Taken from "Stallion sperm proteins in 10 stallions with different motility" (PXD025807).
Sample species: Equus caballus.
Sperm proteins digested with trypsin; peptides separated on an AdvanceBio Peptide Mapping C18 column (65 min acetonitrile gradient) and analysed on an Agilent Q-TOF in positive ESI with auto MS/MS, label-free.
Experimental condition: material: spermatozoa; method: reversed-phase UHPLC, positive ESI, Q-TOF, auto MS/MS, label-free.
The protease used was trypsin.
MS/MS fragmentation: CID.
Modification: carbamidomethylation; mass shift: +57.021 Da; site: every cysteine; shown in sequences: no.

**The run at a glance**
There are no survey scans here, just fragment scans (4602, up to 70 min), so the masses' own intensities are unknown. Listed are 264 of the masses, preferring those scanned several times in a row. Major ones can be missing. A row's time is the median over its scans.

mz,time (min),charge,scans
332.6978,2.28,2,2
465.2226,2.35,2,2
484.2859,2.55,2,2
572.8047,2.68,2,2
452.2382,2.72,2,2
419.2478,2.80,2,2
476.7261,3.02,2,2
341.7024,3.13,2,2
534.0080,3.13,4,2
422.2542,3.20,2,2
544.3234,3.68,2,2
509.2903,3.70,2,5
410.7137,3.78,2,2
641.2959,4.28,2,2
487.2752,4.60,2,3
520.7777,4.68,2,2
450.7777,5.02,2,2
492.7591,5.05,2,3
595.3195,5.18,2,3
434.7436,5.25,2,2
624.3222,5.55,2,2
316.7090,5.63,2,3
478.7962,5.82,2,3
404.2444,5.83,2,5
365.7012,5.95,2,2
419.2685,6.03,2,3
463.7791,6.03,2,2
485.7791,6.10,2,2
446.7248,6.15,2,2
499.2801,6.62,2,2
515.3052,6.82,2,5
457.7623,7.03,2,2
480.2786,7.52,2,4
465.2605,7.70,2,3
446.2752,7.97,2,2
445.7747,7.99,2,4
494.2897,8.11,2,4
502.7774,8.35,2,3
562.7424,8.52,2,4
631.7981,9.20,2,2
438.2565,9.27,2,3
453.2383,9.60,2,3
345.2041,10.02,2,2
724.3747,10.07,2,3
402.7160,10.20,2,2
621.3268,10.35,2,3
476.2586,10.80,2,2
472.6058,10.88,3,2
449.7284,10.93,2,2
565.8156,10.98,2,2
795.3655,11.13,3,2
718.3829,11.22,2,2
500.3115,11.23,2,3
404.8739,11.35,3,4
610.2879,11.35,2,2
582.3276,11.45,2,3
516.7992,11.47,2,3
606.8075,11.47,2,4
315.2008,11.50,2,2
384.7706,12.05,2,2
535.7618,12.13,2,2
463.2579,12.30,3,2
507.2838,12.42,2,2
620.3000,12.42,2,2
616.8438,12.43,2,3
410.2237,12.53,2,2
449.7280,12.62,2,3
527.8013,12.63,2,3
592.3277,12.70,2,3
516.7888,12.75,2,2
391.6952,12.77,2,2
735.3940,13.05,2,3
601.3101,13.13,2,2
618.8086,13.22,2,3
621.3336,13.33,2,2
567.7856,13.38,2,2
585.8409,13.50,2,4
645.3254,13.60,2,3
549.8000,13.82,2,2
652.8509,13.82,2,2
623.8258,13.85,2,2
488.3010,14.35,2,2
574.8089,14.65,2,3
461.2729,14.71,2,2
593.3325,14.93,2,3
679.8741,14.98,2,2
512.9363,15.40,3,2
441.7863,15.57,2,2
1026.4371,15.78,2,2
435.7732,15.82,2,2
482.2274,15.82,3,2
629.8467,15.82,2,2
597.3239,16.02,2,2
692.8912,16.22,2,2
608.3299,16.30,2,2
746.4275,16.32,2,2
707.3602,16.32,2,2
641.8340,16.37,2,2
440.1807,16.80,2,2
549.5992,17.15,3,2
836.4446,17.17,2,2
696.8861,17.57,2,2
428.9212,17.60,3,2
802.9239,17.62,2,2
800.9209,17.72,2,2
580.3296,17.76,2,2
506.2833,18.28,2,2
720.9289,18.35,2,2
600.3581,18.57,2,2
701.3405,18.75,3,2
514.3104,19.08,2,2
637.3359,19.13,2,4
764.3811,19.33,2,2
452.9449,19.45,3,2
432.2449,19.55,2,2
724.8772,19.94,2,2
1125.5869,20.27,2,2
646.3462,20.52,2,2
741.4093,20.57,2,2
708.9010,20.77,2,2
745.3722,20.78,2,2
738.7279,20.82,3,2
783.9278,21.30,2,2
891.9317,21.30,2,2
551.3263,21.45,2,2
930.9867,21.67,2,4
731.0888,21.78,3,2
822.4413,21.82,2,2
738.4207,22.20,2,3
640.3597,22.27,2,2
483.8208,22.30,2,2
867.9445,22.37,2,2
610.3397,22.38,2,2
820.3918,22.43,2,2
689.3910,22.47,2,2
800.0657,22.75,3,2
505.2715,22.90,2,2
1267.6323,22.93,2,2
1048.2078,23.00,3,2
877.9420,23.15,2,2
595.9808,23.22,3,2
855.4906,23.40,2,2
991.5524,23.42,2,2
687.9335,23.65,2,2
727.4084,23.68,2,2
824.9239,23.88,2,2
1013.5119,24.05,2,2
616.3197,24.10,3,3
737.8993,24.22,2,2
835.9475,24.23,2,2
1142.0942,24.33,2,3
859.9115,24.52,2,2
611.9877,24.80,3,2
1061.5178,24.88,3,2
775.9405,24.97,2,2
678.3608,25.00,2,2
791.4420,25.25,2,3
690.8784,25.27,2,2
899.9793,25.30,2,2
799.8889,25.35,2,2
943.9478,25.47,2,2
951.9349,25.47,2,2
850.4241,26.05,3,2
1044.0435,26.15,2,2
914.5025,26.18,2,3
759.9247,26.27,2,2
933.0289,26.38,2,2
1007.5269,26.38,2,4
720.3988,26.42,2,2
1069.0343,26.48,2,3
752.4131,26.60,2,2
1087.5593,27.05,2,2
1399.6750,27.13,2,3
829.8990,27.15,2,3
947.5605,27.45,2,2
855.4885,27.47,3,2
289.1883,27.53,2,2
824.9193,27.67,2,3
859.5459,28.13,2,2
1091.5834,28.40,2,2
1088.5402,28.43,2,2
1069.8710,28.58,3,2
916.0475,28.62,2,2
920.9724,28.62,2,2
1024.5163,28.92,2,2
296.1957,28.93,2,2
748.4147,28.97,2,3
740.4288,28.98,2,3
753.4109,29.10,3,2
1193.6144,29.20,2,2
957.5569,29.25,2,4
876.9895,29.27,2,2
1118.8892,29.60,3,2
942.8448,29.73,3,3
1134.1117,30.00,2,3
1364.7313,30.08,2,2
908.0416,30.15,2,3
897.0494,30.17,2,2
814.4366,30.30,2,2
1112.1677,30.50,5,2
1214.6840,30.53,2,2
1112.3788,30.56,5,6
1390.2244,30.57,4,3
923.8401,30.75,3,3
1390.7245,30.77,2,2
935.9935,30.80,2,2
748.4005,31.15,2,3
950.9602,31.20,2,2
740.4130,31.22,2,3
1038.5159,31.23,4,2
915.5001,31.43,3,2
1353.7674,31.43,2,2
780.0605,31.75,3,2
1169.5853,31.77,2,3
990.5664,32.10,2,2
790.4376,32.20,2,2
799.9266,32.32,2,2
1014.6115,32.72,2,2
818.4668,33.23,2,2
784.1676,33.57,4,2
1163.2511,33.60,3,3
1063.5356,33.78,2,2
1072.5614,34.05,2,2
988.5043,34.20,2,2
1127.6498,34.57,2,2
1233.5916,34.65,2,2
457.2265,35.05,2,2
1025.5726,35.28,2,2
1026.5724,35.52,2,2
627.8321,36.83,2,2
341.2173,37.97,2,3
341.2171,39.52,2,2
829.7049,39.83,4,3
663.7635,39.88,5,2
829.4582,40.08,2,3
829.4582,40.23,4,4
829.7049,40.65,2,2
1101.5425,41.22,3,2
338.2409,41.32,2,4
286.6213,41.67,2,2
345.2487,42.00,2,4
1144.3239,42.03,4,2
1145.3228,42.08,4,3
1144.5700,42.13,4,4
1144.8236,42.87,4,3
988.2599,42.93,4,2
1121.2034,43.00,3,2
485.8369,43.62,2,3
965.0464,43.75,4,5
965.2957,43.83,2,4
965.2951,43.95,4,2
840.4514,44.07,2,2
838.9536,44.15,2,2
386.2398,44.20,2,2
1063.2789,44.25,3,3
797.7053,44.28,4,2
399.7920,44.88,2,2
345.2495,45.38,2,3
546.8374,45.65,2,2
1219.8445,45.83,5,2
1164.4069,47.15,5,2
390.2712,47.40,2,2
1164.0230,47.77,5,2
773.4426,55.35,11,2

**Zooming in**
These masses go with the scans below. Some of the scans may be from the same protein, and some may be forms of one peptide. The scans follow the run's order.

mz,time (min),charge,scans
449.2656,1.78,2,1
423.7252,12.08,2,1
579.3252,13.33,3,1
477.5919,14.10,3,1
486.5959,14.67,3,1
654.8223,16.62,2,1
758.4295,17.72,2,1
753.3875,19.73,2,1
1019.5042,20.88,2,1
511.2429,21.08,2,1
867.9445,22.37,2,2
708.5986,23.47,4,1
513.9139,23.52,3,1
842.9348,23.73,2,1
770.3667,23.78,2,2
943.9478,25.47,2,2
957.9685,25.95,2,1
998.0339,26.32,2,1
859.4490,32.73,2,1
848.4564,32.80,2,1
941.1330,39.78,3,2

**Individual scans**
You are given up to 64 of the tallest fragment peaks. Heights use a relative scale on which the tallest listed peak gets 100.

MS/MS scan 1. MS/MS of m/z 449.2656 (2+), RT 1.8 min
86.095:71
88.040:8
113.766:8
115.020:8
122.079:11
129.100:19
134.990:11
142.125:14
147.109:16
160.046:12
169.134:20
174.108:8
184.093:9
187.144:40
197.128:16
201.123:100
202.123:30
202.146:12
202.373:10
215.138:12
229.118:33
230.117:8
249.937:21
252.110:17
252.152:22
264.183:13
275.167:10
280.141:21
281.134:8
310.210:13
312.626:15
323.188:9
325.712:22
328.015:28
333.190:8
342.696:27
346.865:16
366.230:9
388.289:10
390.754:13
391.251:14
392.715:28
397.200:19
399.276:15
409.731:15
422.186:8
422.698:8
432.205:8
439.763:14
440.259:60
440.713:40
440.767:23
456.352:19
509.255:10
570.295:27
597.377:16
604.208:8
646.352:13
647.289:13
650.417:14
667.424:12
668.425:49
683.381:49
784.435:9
Peak identities: 86.10 Imm-L/I, 129.10 y1-H2O, 147.11 y1, 187.14 a2, 197.13 b2-H2O, 215.14 b2, 275.17 y2, 310.21 b3-H2O, 333.19 y6-H2O++, 392.72 y7++, 440.26 parent-H2O++, 570.30 y5, 683.38 y6, 784.44 y7
Matches:
1) LTLASHQK - probable

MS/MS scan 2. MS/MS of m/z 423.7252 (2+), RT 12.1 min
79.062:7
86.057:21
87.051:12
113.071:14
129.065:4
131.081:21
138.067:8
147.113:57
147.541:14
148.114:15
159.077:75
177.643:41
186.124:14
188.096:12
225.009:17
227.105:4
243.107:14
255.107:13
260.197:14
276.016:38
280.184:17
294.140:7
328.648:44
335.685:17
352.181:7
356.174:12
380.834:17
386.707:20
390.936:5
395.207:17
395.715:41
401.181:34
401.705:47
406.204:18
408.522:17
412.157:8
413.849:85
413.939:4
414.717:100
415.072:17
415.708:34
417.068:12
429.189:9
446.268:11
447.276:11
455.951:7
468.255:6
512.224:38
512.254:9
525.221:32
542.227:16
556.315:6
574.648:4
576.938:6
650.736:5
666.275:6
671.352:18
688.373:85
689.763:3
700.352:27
Peak identities: 131.08 a2, 147.11 y1, 159.08 b2, 255.11 b3-H2O, 260.20 y2, 386.71 y6-NH3++, 401.18 b4, 414.72 parent-H2O++, 429.19 internal NQW, 446.27 y3, 671.35 y5-NH3, 688.37 y5, 700.35 b6
Matches:
1) GTNQWIK - probable

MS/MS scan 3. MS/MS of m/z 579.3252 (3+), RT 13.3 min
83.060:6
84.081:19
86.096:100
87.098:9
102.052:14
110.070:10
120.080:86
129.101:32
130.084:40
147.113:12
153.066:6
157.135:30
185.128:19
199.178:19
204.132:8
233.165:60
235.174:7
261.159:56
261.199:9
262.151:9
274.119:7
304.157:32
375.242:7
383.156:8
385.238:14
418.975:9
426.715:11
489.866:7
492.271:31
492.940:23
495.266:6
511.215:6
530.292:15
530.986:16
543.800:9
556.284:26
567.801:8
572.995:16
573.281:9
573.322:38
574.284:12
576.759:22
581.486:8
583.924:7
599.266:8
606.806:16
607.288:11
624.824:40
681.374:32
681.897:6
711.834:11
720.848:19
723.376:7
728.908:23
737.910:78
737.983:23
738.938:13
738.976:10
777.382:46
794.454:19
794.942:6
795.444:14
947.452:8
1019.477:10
Peak identities: no ion series assigned
Matches: unidentified

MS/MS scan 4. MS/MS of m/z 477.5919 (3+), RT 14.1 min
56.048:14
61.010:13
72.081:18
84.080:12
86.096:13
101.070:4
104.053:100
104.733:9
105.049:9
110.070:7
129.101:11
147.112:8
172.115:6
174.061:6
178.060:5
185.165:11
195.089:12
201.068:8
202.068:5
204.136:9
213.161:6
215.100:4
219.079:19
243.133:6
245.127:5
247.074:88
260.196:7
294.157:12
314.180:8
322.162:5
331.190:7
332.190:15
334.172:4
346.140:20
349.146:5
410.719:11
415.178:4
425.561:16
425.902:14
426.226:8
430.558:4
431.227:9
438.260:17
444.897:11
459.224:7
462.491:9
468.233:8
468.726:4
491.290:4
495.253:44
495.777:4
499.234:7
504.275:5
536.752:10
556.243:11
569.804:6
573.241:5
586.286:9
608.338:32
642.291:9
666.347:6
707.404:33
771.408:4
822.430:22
Peak identities: 72.08 Imm-V, 84.08 Imm-K-NH3, 86.10 Imm-L/I, 110.07 Imm-H, 129.10 a2, 147.11 y1, 260.20 y2, 294.16 b3, 331.19 y6++, 425.56 y11+++, 438.26 y8++, 495.78 y9++, 556.24 b5, 586.29 b11++, 666.35 y12++
Matches:
1) VGHFDTLSKGELK - probable
Probably co-isolated: MDVLYQGK/2 at m/z 477.24, with 247.07 b2, 332.19 y3, 346.14 b3, 459.22 b4, 495.25 y4, 608.34 y5, 707.40 y6, 822.43 y7

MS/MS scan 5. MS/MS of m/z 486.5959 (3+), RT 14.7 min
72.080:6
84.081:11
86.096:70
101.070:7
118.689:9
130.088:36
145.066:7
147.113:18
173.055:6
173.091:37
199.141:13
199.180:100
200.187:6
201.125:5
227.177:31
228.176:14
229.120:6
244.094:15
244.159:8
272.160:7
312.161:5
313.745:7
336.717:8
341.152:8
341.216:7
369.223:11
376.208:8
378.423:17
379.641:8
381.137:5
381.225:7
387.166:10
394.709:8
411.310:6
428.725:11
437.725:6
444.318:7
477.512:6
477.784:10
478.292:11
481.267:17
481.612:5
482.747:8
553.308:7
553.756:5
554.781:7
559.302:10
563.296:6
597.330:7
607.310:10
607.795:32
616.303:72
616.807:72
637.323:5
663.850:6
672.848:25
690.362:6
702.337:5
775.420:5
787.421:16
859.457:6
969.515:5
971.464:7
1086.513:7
Peak identities: 84.08 Imm-K-NH3, 86.10 Imm-L/I, 130.09 y1-NH3, 147.11 y1, 173.09 internal TA, 199.18 a2, 201.13 internal LS, 227.18 b2, 229.12 internal LD, 381.23 y3, 428.73 y8-H2O++, 437.73 y8++, 553.31 y5, 607.31 y11-H2O++, 607.80 y11-NH3++, 616.30 y11++, 616.81 y11++ 13C, 663.85 y12-H2O++, 672.85 y12++, 690.36 y6, 787.42 y7, 969.52 y9-H2O
Matches:
1) LLDELSPHTAPHK - secure

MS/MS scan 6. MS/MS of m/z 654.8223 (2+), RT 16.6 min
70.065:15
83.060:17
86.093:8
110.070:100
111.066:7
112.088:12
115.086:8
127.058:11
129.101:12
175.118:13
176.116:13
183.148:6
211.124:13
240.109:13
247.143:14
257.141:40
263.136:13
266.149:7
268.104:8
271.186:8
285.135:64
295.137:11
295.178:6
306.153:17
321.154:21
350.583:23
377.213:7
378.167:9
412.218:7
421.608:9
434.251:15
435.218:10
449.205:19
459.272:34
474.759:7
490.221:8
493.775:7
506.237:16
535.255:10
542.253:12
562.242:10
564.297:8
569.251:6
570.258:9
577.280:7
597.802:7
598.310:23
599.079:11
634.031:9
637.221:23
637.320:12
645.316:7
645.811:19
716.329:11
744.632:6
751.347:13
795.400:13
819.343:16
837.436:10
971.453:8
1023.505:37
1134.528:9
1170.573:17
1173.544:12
Peak identities: 112.09 Imm-R-NH3, 175.12 y1, 506.24 y4, 577.28 y5, 645.81 parent-H2O++, 837.44 y7, 1134.53 b10
Matches:
1) ARDEIFAAEMR - favoured

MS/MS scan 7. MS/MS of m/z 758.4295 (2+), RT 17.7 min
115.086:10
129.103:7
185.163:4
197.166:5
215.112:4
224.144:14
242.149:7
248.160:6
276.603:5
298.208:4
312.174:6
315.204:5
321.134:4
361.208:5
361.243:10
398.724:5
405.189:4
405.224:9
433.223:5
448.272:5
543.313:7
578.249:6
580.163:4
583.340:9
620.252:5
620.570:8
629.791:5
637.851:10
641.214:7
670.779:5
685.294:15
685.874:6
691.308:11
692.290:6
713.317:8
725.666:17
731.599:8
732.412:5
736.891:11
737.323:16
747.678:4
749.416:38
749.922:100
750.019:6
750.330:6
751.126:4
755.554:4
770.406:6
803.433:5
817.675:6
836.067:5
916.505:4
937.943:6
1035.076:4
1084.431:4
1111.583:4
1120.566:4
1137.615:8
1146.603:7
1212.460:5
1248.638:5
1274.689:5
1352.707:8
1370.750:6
Peak identities: 242.15 b2, 248.16 y2, 361.24 y3, 448.27 y4, 637.85 y11++, 685.87 y12-NH3++, 732.41 y6, 749.42 parent-H2O++, 749.92 parent-NH3++, 803.43 y7, 916.51 y8, 1137.62 b10-H2O, 1146.60 y10, 1274.69 y11, 1352.71 b12-NH3, 1370.75 y12-NH3
Matches:
1) QIKETLAHFSLTK - secure

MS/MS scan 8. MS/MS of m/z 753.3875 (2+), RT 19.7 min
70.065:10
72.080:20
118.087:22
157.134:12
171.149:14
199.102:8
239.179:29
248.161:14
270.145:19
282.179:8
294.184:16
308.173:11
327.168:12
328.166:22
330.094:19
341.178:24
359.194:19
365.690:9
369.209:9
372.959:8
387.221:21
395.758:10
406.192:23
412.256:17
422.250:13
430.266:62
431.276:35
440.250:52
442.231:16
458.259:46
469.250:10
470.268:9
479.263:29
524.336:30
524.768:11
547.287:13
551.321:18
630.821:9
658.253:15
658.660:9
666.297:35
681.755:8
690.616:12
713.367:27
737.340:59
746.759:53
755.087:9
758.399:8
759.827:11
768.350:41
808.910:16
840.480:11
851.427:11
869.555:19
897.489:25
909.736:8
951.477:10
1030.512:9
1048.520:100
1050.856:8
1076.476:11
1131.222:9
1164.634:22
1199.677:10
Peak identities: 70.07 Imm-P, 72.08 Imm-V, 282.18 internal LAP, 327.17 b4-H2O, 359.19 internal ASSL, 406.19 y3, 430.27 a5, 440.25 b5-H2O, 458.26 b5, 524.77 y9++, 666.30 y5, 737.34 y6, 840.48 b9, 951.48 y8, 1030.51 y9-H2O, 1048.52 y9
Matches:
1) VASSLPTLAPYCAR - probable

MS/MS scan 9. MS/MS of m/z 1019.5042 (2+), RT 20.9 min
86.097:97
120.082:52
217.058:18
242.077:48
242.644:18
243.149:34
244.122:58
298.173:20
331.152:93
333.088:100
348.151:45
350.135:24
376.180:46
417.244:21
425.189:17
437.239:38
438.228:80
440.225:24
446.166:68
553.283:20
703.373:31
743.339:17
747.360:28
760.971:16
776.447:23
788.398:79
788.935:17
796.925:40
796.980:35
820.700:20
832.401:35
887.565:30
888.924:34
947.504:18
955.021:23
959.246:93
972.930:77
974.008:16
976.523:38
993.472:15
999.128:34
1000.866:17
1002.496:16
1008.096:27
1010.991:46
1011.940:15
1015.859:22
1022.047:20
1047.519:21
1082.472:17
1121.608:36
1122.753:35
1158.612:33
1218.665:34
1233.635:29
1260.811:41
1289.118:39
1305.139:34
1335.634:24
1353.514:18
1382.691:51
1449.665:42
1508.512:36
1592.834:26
Peak identities: 86.10 Imm-L/I, 298.17 internal PLS, 333.09 b3, 446.17 b4, 703.37 y7, 743.34 b7, 788.40 y15-NH3++, 796.93 y15++, 832.40 b16++, 993.47 b9, 1010.99 parent-NH3++, 1158.61 y11, 1335.63 b12, 1382.69 y13, 1449.67 b14, 1592.83 y15
Matches:
1) DCGIPLSHLQVDGGLTNNK - secure

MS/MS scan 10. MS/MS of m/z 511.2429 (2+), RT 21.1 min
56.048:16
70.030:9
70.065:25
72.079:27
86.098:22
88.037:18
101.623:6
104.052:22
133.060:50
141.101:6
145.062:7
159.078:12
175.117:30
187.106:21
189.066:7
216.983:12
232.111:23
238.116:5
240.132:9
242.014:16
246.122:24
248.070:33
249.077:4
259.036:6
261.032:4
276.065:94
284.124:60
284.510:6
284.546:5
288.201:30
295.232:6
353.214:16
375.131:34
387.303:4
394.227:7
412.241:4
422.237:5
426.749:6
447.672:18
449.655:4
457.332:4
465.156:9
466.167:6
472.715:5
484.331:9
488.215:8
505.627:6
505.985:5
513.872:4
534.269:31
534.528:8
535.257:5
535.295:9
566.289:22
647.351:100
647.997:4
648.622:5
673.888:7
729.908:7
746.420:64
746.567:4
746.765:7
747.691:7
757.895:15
Peak identities: 72.08 Imm-V, 86.10 Imm-L/I, 88.04 a1, 104.05 Imm-M, 175.12 y1, 248.07 a2, 276.07 b2, 288.20 y2, 375.13 b3, 488.22 b4, 534.27 y4, 647.35 y5, 746.42 y6
Matches:
1) DCVIDMLR - secure

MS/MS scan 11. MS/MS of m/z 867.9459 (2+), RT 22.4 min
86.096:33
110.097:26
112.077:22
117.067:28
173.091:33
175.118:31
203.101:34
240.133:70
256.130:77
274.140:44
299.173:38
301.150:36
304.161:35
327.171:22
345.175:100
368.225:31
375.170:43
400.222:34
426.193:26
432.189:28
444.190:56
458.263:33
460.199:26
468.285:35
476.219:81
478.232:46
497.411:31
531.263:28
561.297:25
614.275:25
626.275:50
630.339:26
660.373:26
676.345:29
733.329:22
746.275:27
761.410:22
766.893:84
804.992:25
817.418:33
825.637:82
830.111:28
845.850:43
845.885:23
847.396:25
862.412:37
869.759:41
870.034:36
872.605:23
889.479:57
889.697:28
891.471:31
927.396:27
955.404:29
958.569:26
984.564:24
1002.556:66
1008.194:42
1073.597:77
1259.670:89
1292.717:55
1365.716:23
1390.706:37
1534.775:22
Peak identities: 86.10 Imm-L/I, 173.09 internal TA, 175.12 y1, 203.10 b2, 256.13 b3-H2O, 274.14 b3, 304.16 y2, 345.18 b4, 375.17 internal TAAM, 460.20 internal AAMW, 476.22 b5, 561.30 y4, 630.34 y10++, 660.37 y5, 733.33 b7, 761.41 y6, 766.89 y13++, 817.42 y14++, 889.48 y7, 1002.56 y8, 1073.60 y9, 1259.67 y10, 1390.71 y11
Matches:
1) TTAAMWALQTVEKER - secure

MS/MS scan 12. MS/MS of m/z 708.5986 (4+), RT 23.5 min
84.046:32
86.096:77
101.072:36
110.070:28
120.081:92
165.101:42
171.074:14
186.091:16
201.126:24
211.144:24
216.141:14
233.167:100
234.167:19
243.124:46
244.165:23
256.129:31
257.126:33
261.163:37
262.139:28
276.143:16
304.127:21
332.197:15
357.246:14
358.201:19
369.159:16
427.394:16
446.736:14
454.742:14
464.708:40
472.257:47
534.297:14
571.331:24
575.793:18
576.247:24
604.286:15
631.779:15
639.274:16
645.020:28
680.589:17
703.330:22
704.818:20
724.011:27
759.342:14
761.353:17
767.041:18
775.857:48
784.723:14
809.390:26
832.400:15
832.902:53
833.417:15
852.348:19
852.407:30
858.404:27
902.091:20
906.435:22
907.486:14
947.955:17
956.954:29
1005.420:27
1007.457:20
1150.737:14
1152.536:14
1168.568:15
Peak identities: 86.10 Imm-L/I, 110.07 Imm-H, 120.08 Imm-F, 233.17 a2, 261.16 b2, 262.14 y2, 332.20 internal FIA, 604.29 y15+++, 639.27 y10-H2O++, 704.82 y11++, 775.86 y13++, 832.40 y14++, 852.41 y7-NH3, 947.96 y16-NH3++, 1168.57 b9
Matches:
1) LFQQQQFTFIAALEHCRENAHDK - probable

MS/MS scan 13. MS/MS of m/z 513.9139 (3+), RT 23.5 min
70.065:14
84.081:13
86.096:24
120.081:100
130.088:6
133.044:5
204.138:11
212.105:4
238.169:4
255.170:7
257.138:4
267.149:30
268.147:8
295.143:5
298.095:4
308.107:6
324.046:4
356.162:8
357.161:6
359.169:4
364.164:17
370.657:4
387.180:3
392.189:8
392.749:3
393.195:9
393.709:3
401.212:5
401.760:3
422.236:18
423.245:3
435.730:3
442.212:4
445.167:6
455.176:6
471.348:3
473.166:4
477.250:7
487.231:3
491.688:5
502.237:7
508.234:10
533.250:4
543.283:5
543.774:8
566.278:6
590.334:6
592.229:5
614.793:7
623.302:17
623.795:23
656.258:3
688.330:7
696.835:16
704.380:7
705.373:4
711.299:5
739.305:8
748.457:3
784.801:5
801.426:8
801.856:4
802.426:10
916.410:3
Peak identities: 70.07 Imm-P, 84.08 Imm-K-NH3, 86.10 Imm-L/I, 120.08 Imm-F, 130.09 y1-NH3, 133.04 Imm-C(cam), 204.14 y2, 212.11 internal PN, 267.15 a2, 295.14 b2, 298.10 internal CH, 308.11 internal FC, 359.17 internal FPN, 364.16 y3, 401.21 y7++, 445.17 internal FCH, 455.18 b3, 477.25 y4, 508.23 parent-NH3+++, 543.28 y9++, 590.33 y5, 592.23 b4, 614.79 y10-NH3++, 623.30 y10++, 688.33 y11-NH3++, 696.84 y11++, 704.38 y6, 739.31 b5, 801.43 y7
Matches:
1) FFCHFPNLLCGK - secure

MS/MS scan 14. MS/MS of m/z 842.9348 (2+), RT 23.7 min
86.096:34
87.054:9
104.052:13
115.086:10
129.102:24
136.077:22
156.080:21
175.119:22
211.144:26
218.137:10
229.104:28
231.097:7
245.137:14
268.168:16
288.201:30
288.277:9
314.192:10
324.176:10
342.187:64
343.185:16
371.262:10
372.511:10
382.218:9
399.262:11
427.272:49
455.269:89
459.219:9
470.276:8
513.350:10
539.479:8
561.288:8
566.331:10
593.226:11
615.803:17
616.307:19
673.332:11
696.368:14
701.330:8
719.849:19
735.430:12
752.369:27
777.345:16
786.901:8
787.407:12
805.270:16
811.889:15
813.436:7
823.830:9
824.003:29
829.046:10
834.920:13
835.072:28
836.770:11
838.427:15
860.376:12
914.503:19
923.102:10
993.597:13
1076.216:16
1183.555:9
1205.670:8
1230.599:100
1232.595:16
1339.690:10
Peak identities: 86.10 Imm-L/I, 87.05 Imm-N, 104.05 Imm-M, 129.10 y1-H2O, 136.08 Imm-Y, 211.14 b2, 314.19 a3, 324.18 b3-H2O, 342.19 b3, 427.27 a4, 455.27 b4, 615.80 y11++, 616.31 y11++ 13C, 696.37 b7, 1230.60 y11
Matches:
1) LPMIPGSNSLYYTTK - probable

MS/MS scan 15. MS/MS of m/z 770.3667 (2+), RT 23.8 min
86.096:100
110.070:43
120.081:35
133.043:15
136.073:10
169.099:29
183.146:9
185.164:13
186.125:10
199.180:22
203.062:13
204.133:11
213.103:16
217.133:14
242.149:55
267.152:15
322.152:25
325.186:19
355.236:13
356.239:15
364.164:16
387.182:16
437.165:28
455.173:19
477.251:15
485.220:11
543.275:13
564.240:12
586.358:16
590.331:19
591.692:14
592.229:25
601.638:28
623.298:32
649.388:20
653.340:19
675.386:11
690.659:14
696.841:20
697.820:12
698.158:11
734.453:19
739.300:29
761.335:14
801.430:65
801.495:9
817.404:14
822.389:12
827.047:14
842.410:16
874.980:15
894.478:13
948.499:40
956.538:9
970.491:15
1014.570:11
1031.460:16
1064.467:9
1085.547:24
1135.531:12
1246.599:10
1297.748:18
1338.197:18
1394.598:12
Same neutral mass as scan 13, in a different charge state and at about the same time. Shared peaks include scan 13's y2, y3, y4, y5, y7, y9++, y10++ and y11++.
Peak identities: 86.10 Imm-L/I, 110.07 Imm-H, 120.08 Imm-F, 133.04 Imm-C(cam), 186.13 y2-H2O, 204.13 y2, 267.15 a2, 325.19 internal PNL, 364.16 y3, 437.17 b3-H2O, 455.17 b3, 477.25 y4, 543.28 y9++, 564.24 a4, 590.33 y5, 592.23 b4, 623.30 y10++, 696.84 y11++, 739.30 b5, 801.43 y7, 948.50 y8, 1085.55 y9
Matches:
1) FFCHFPNLLCGK - secure

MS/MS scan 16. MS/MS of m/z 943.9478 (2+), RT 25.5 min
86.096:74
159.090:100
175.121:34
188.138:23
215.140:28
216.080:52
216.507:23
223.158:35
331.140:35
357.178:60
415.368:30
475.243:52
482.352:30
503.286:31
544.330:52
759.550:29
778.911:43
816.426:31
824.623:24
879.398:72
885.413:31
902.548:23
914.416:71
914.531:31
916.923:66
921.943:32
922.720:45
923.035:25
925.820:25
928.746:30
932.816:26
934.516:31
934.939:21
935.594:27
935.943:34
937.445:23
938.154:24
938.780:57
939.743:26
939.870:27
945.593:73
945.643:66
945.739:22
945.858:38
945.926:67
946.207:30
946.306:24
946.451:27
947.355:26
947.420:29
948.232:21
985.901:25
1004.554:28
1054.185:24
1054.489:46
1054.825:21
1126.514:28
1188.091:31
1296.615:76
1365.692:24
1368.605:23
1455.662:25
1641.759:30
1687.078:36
Peak identities: no ion series assigned
Matches: unassigned

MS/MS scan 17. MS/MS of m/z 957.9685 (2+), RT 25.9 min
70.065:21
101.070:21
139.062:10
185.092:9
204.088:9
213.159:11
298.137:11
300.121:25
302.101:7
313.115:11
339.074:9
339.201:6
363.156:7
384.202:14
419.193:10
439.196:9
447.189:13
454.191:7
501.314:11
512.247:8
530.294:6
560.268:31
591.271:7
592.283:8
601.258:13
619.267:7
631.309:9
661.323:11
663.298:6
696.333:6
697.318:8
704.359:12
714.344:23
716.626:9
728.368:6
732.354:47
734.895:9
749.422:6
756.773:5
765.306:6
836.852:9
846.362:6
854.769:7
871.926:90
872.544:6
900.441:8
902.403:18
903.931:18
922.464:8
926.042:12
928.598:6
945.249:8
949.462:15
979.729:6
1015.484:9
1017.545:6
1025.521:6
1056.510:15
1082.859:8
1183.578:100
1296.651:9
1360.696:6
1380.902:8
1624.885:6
Peak identities: 70.07 Imm-P, 185.09 internal PS, 447.19 internal PSDF, 454.19 b5-H2O, 512.25 y4, 560.27 internal PSDFL, 591.27 a6, 592.28 y11++, 601.26 b6-H2O, 619.27 b6, 704.36 a7, 714.34 b7-H2O, 732.35 b7, 871.93 y16++, 900.44 b9, 902.40 y8, 922.46 y17++, 949.46 parent-NH3++, 1015.48 y9, 1183.58 y11, 1296.65 y12
Matches:
1) ATPSDFLPAISTMASSYR - probable

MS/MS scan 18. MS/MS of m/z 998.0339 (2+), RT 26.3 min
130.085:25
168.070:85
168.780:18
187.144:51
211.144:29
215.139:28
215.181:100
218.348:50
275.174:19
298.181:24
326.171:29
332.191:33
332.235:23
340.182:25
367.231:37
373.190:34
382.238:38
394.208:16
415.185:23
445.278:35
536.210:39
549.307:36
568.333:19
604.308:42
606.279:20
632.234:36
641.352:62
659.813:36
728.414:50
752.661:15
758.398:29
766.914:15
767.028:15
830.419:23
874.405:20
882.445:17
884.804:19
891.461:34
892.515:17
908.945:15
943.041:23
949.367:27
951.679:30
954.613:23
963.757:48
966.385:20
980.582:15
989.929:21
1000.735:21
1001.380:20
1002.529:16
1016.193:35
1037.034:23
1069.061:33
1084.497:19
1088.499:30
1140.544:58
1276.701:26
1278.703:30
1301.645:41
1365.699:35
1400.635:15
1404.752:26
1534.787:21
Peak identities: 130.09 y1-NH3, 187.14 a2, 215.14 b2, 275.17 y2, 298.18 b3-H2O, 332.19 y3, 445.28 y4, 758.40 y13-NH3++, 766.91 y13++, 882.45 y15-NH3++, 1276.70 y11, 1404.75 y12
Matches:
1) TITFQQFQEAVKELGQK - probable

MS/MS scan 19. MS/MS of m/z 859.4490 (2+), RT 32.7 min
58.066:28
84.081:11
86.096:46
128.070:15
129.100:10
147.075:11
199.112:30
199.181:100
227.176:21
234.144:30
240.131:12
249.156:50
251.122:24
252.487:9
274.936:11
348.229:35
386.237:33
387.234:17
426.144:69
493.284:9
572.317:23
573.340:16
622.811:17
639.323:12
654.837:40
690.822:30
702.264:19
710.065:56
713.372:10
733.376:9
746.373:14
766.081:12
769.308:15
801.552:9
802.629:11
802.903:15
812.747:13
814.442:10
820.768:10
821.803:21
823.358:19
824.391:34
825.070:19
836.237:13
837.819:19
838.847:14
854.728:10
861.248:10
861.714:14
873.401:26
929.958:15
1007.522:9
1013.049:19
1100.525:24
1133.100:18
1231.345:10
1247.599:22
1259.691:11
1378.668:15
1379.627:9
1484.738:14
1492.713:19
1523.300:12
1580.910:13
Peak identities: no ion series assigned
Matches: no reliable match

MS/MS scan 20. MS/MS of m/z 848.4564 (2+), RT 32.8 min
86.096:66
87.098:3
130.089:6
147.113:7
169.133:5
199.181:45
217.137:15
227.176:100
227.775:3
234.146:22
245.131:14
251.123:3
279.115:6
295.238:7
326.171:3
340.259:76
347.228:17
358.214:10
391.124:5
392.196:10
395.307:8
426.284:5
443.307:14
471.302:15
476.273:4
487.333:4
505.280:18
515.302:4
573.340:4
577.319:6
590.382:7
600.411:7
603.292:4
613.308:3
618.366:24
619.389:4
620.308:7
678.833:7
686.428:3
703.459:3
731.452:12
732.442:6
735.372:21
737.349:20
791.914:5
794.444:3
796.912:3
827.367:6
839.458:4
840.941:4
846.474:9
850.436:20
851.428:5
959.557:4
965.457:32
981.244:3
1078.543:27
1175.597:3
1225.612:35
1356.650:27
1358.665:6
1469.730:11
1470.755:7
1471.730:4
Peak identities: 86.10 Imm-L/I, 147.11 y1, 199.18 a2, 217.14 internal LM-CO, 227.18 b2, 234.15 y2, 245.13 internal LM, 251.12 internal MF-CO, 279.12 internal MF, 340.26 b3, 347.23 y3, 358.21 internal LLM, 443.31 a4, 471.30 b4, 476.27 y4, 505.28 internal LLMF, 577.32 y5, 613.31 y10++, 618.37 b5, 678.83 y11++, 703.46 a6, 731.45 b6, 735.37 y12++, 737.35 y6, 791.91 y13++, 839.46 parent-H2O++, 846.47 b7, 850.44 y7, 959.56 b8, 965.46 y8, 1078.54 y9, 1225.61 y10, 1356.65 y11, 1469.73 y12
Matches:
1) ILLMFLDICTELSK - secure

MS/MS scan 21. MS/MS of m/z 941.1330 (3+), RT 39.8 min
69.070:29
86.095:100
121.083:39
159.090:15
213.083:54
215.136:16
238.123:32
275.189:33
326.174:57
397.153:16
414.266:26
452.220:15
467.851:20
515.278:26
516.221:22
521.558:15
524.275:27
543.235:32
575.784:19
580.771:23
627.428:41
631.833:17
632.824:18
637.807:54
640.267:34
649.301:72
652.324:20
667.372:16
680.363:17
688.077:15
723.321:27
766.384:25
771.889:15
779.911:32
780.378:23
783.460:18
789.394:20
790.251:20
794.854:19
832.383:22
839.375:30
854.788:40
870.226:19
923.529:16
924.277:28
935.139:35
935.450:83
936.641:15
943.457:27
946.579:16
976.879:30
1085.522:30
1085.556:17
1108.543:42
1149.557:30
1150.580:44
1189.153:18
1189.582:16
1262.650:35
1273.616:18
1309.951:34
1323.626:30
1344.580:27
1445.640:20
Peak identities: 86.10 Imm-L/I, 524.28 y4, 543.24 b9-H2O++, 631.83 y10++, 652.32 y5, 780.38 b13++, 789.39 y6, 935.14 parent-H2O+++, 935.45 parent-NH3+++, 943.46 b16++, 1085.52 b18++, 1149.56 y9, 1189.58 y19++, 1262.65 y10
Matches:
1) (+43.01)-AELSQMERDLETIINVFHQYSVR - outside chance
2) (+43.01)-AELSQMERDIETIINVFHQYSVR - outside chance

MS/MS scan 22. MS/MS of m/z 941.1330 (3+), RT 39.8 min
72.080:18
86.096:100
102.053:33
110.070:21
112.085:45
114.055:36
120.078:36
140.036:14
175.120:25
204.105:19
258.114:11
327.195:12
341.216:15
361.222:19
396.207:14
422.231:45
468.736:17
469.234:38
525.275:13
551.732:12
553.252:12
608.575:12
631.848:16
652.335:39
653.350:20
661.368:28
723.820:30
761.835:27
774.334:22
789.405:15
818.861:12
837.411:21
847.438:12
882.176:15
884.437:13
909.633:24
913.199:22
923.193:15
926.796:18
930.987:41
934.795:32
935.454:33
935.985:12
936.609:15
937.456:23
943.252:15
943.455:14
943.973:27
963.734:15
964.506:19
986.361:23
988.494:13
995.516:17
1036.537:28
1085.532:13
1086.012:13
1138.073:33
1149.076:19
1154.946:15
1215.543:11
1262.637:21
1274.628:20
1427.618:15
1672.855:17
Peak identities: no ion series assigned
Matches: unassigned

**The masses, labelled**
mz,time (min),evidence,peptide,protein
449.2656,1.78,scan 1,LTLASHQK,Protein S100-A9 (A0A9L0SI33)
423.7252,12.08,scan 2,GTNQWIK,PDHA2
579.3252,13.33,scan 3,unknown,-
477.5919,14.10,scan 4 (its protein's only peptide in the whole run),VGHFDTLSKGELK,S100A12 (rests on one peptide)
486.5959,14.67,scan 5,LLDELSPHTAPHK,FECH
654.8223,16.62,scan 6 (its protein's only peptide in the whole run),ARDEIFAAEMR (uncertain),"RIBC2, if the peptide is right (rests on one peptide)"
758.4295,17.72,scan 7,QIKETLAHFSLTK,HK1
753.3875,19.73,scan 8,VASSLPTLAPYCAR,TEKT3
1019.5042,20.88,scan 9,DCGIPLSHLQVDGGLTNNK,GK2
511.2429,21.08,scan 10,DCVIDMLR,NT5C1B
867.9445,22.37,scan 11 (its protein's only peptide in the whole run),TTAAMWALQTVEKER,TMEM205 (rests on one peptide)
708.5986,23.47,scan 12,LFQQQQFTFIAALEHCRENAHDK,SPACA9
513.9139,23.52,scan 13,FFCHFPNLLCGK,Disintegrin and metalloproteinase domain-containing protein 5-like (A0A3Q2LQL9)
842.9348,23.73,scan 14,LPMIPGSNSLYYTTK,FSIP2
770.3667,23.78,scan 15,FFCHFPNLLCGK,Disintegrin and metalloproteinase domain-containing protein 5-like (A0A3Q2LQL9)
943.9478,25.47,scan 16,unknown,-
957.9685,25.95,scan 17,ATPSDFLPAISTMASSYR,TEKT3
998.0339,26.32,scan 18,TITFQQFQEAVKELGQK,TPPP2
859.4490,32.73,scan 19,unknown,-
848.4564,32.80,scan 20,ILLMFLDICTELSK,SPACA9
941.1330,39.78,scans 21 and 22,(+43.01)-AELSQMERDLETIINVFHQYSVR (only a guess),"Protein S100-A9 (A0A9L0SI33), if the peptide is right"

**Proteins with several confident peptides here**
- Scans 8 and 17: 2 peptides of Tektin (TEKT3, F6SM34). These scans cover residues 17-34 and 58-71 of its 530 residues.
- Scans 12 and 20: 2 peptides of Sperm acrosome associated 9 (SPACA9, A0A5F5Q2M0). These scans cover residues 17-39 and 65-78 of its 168 residues.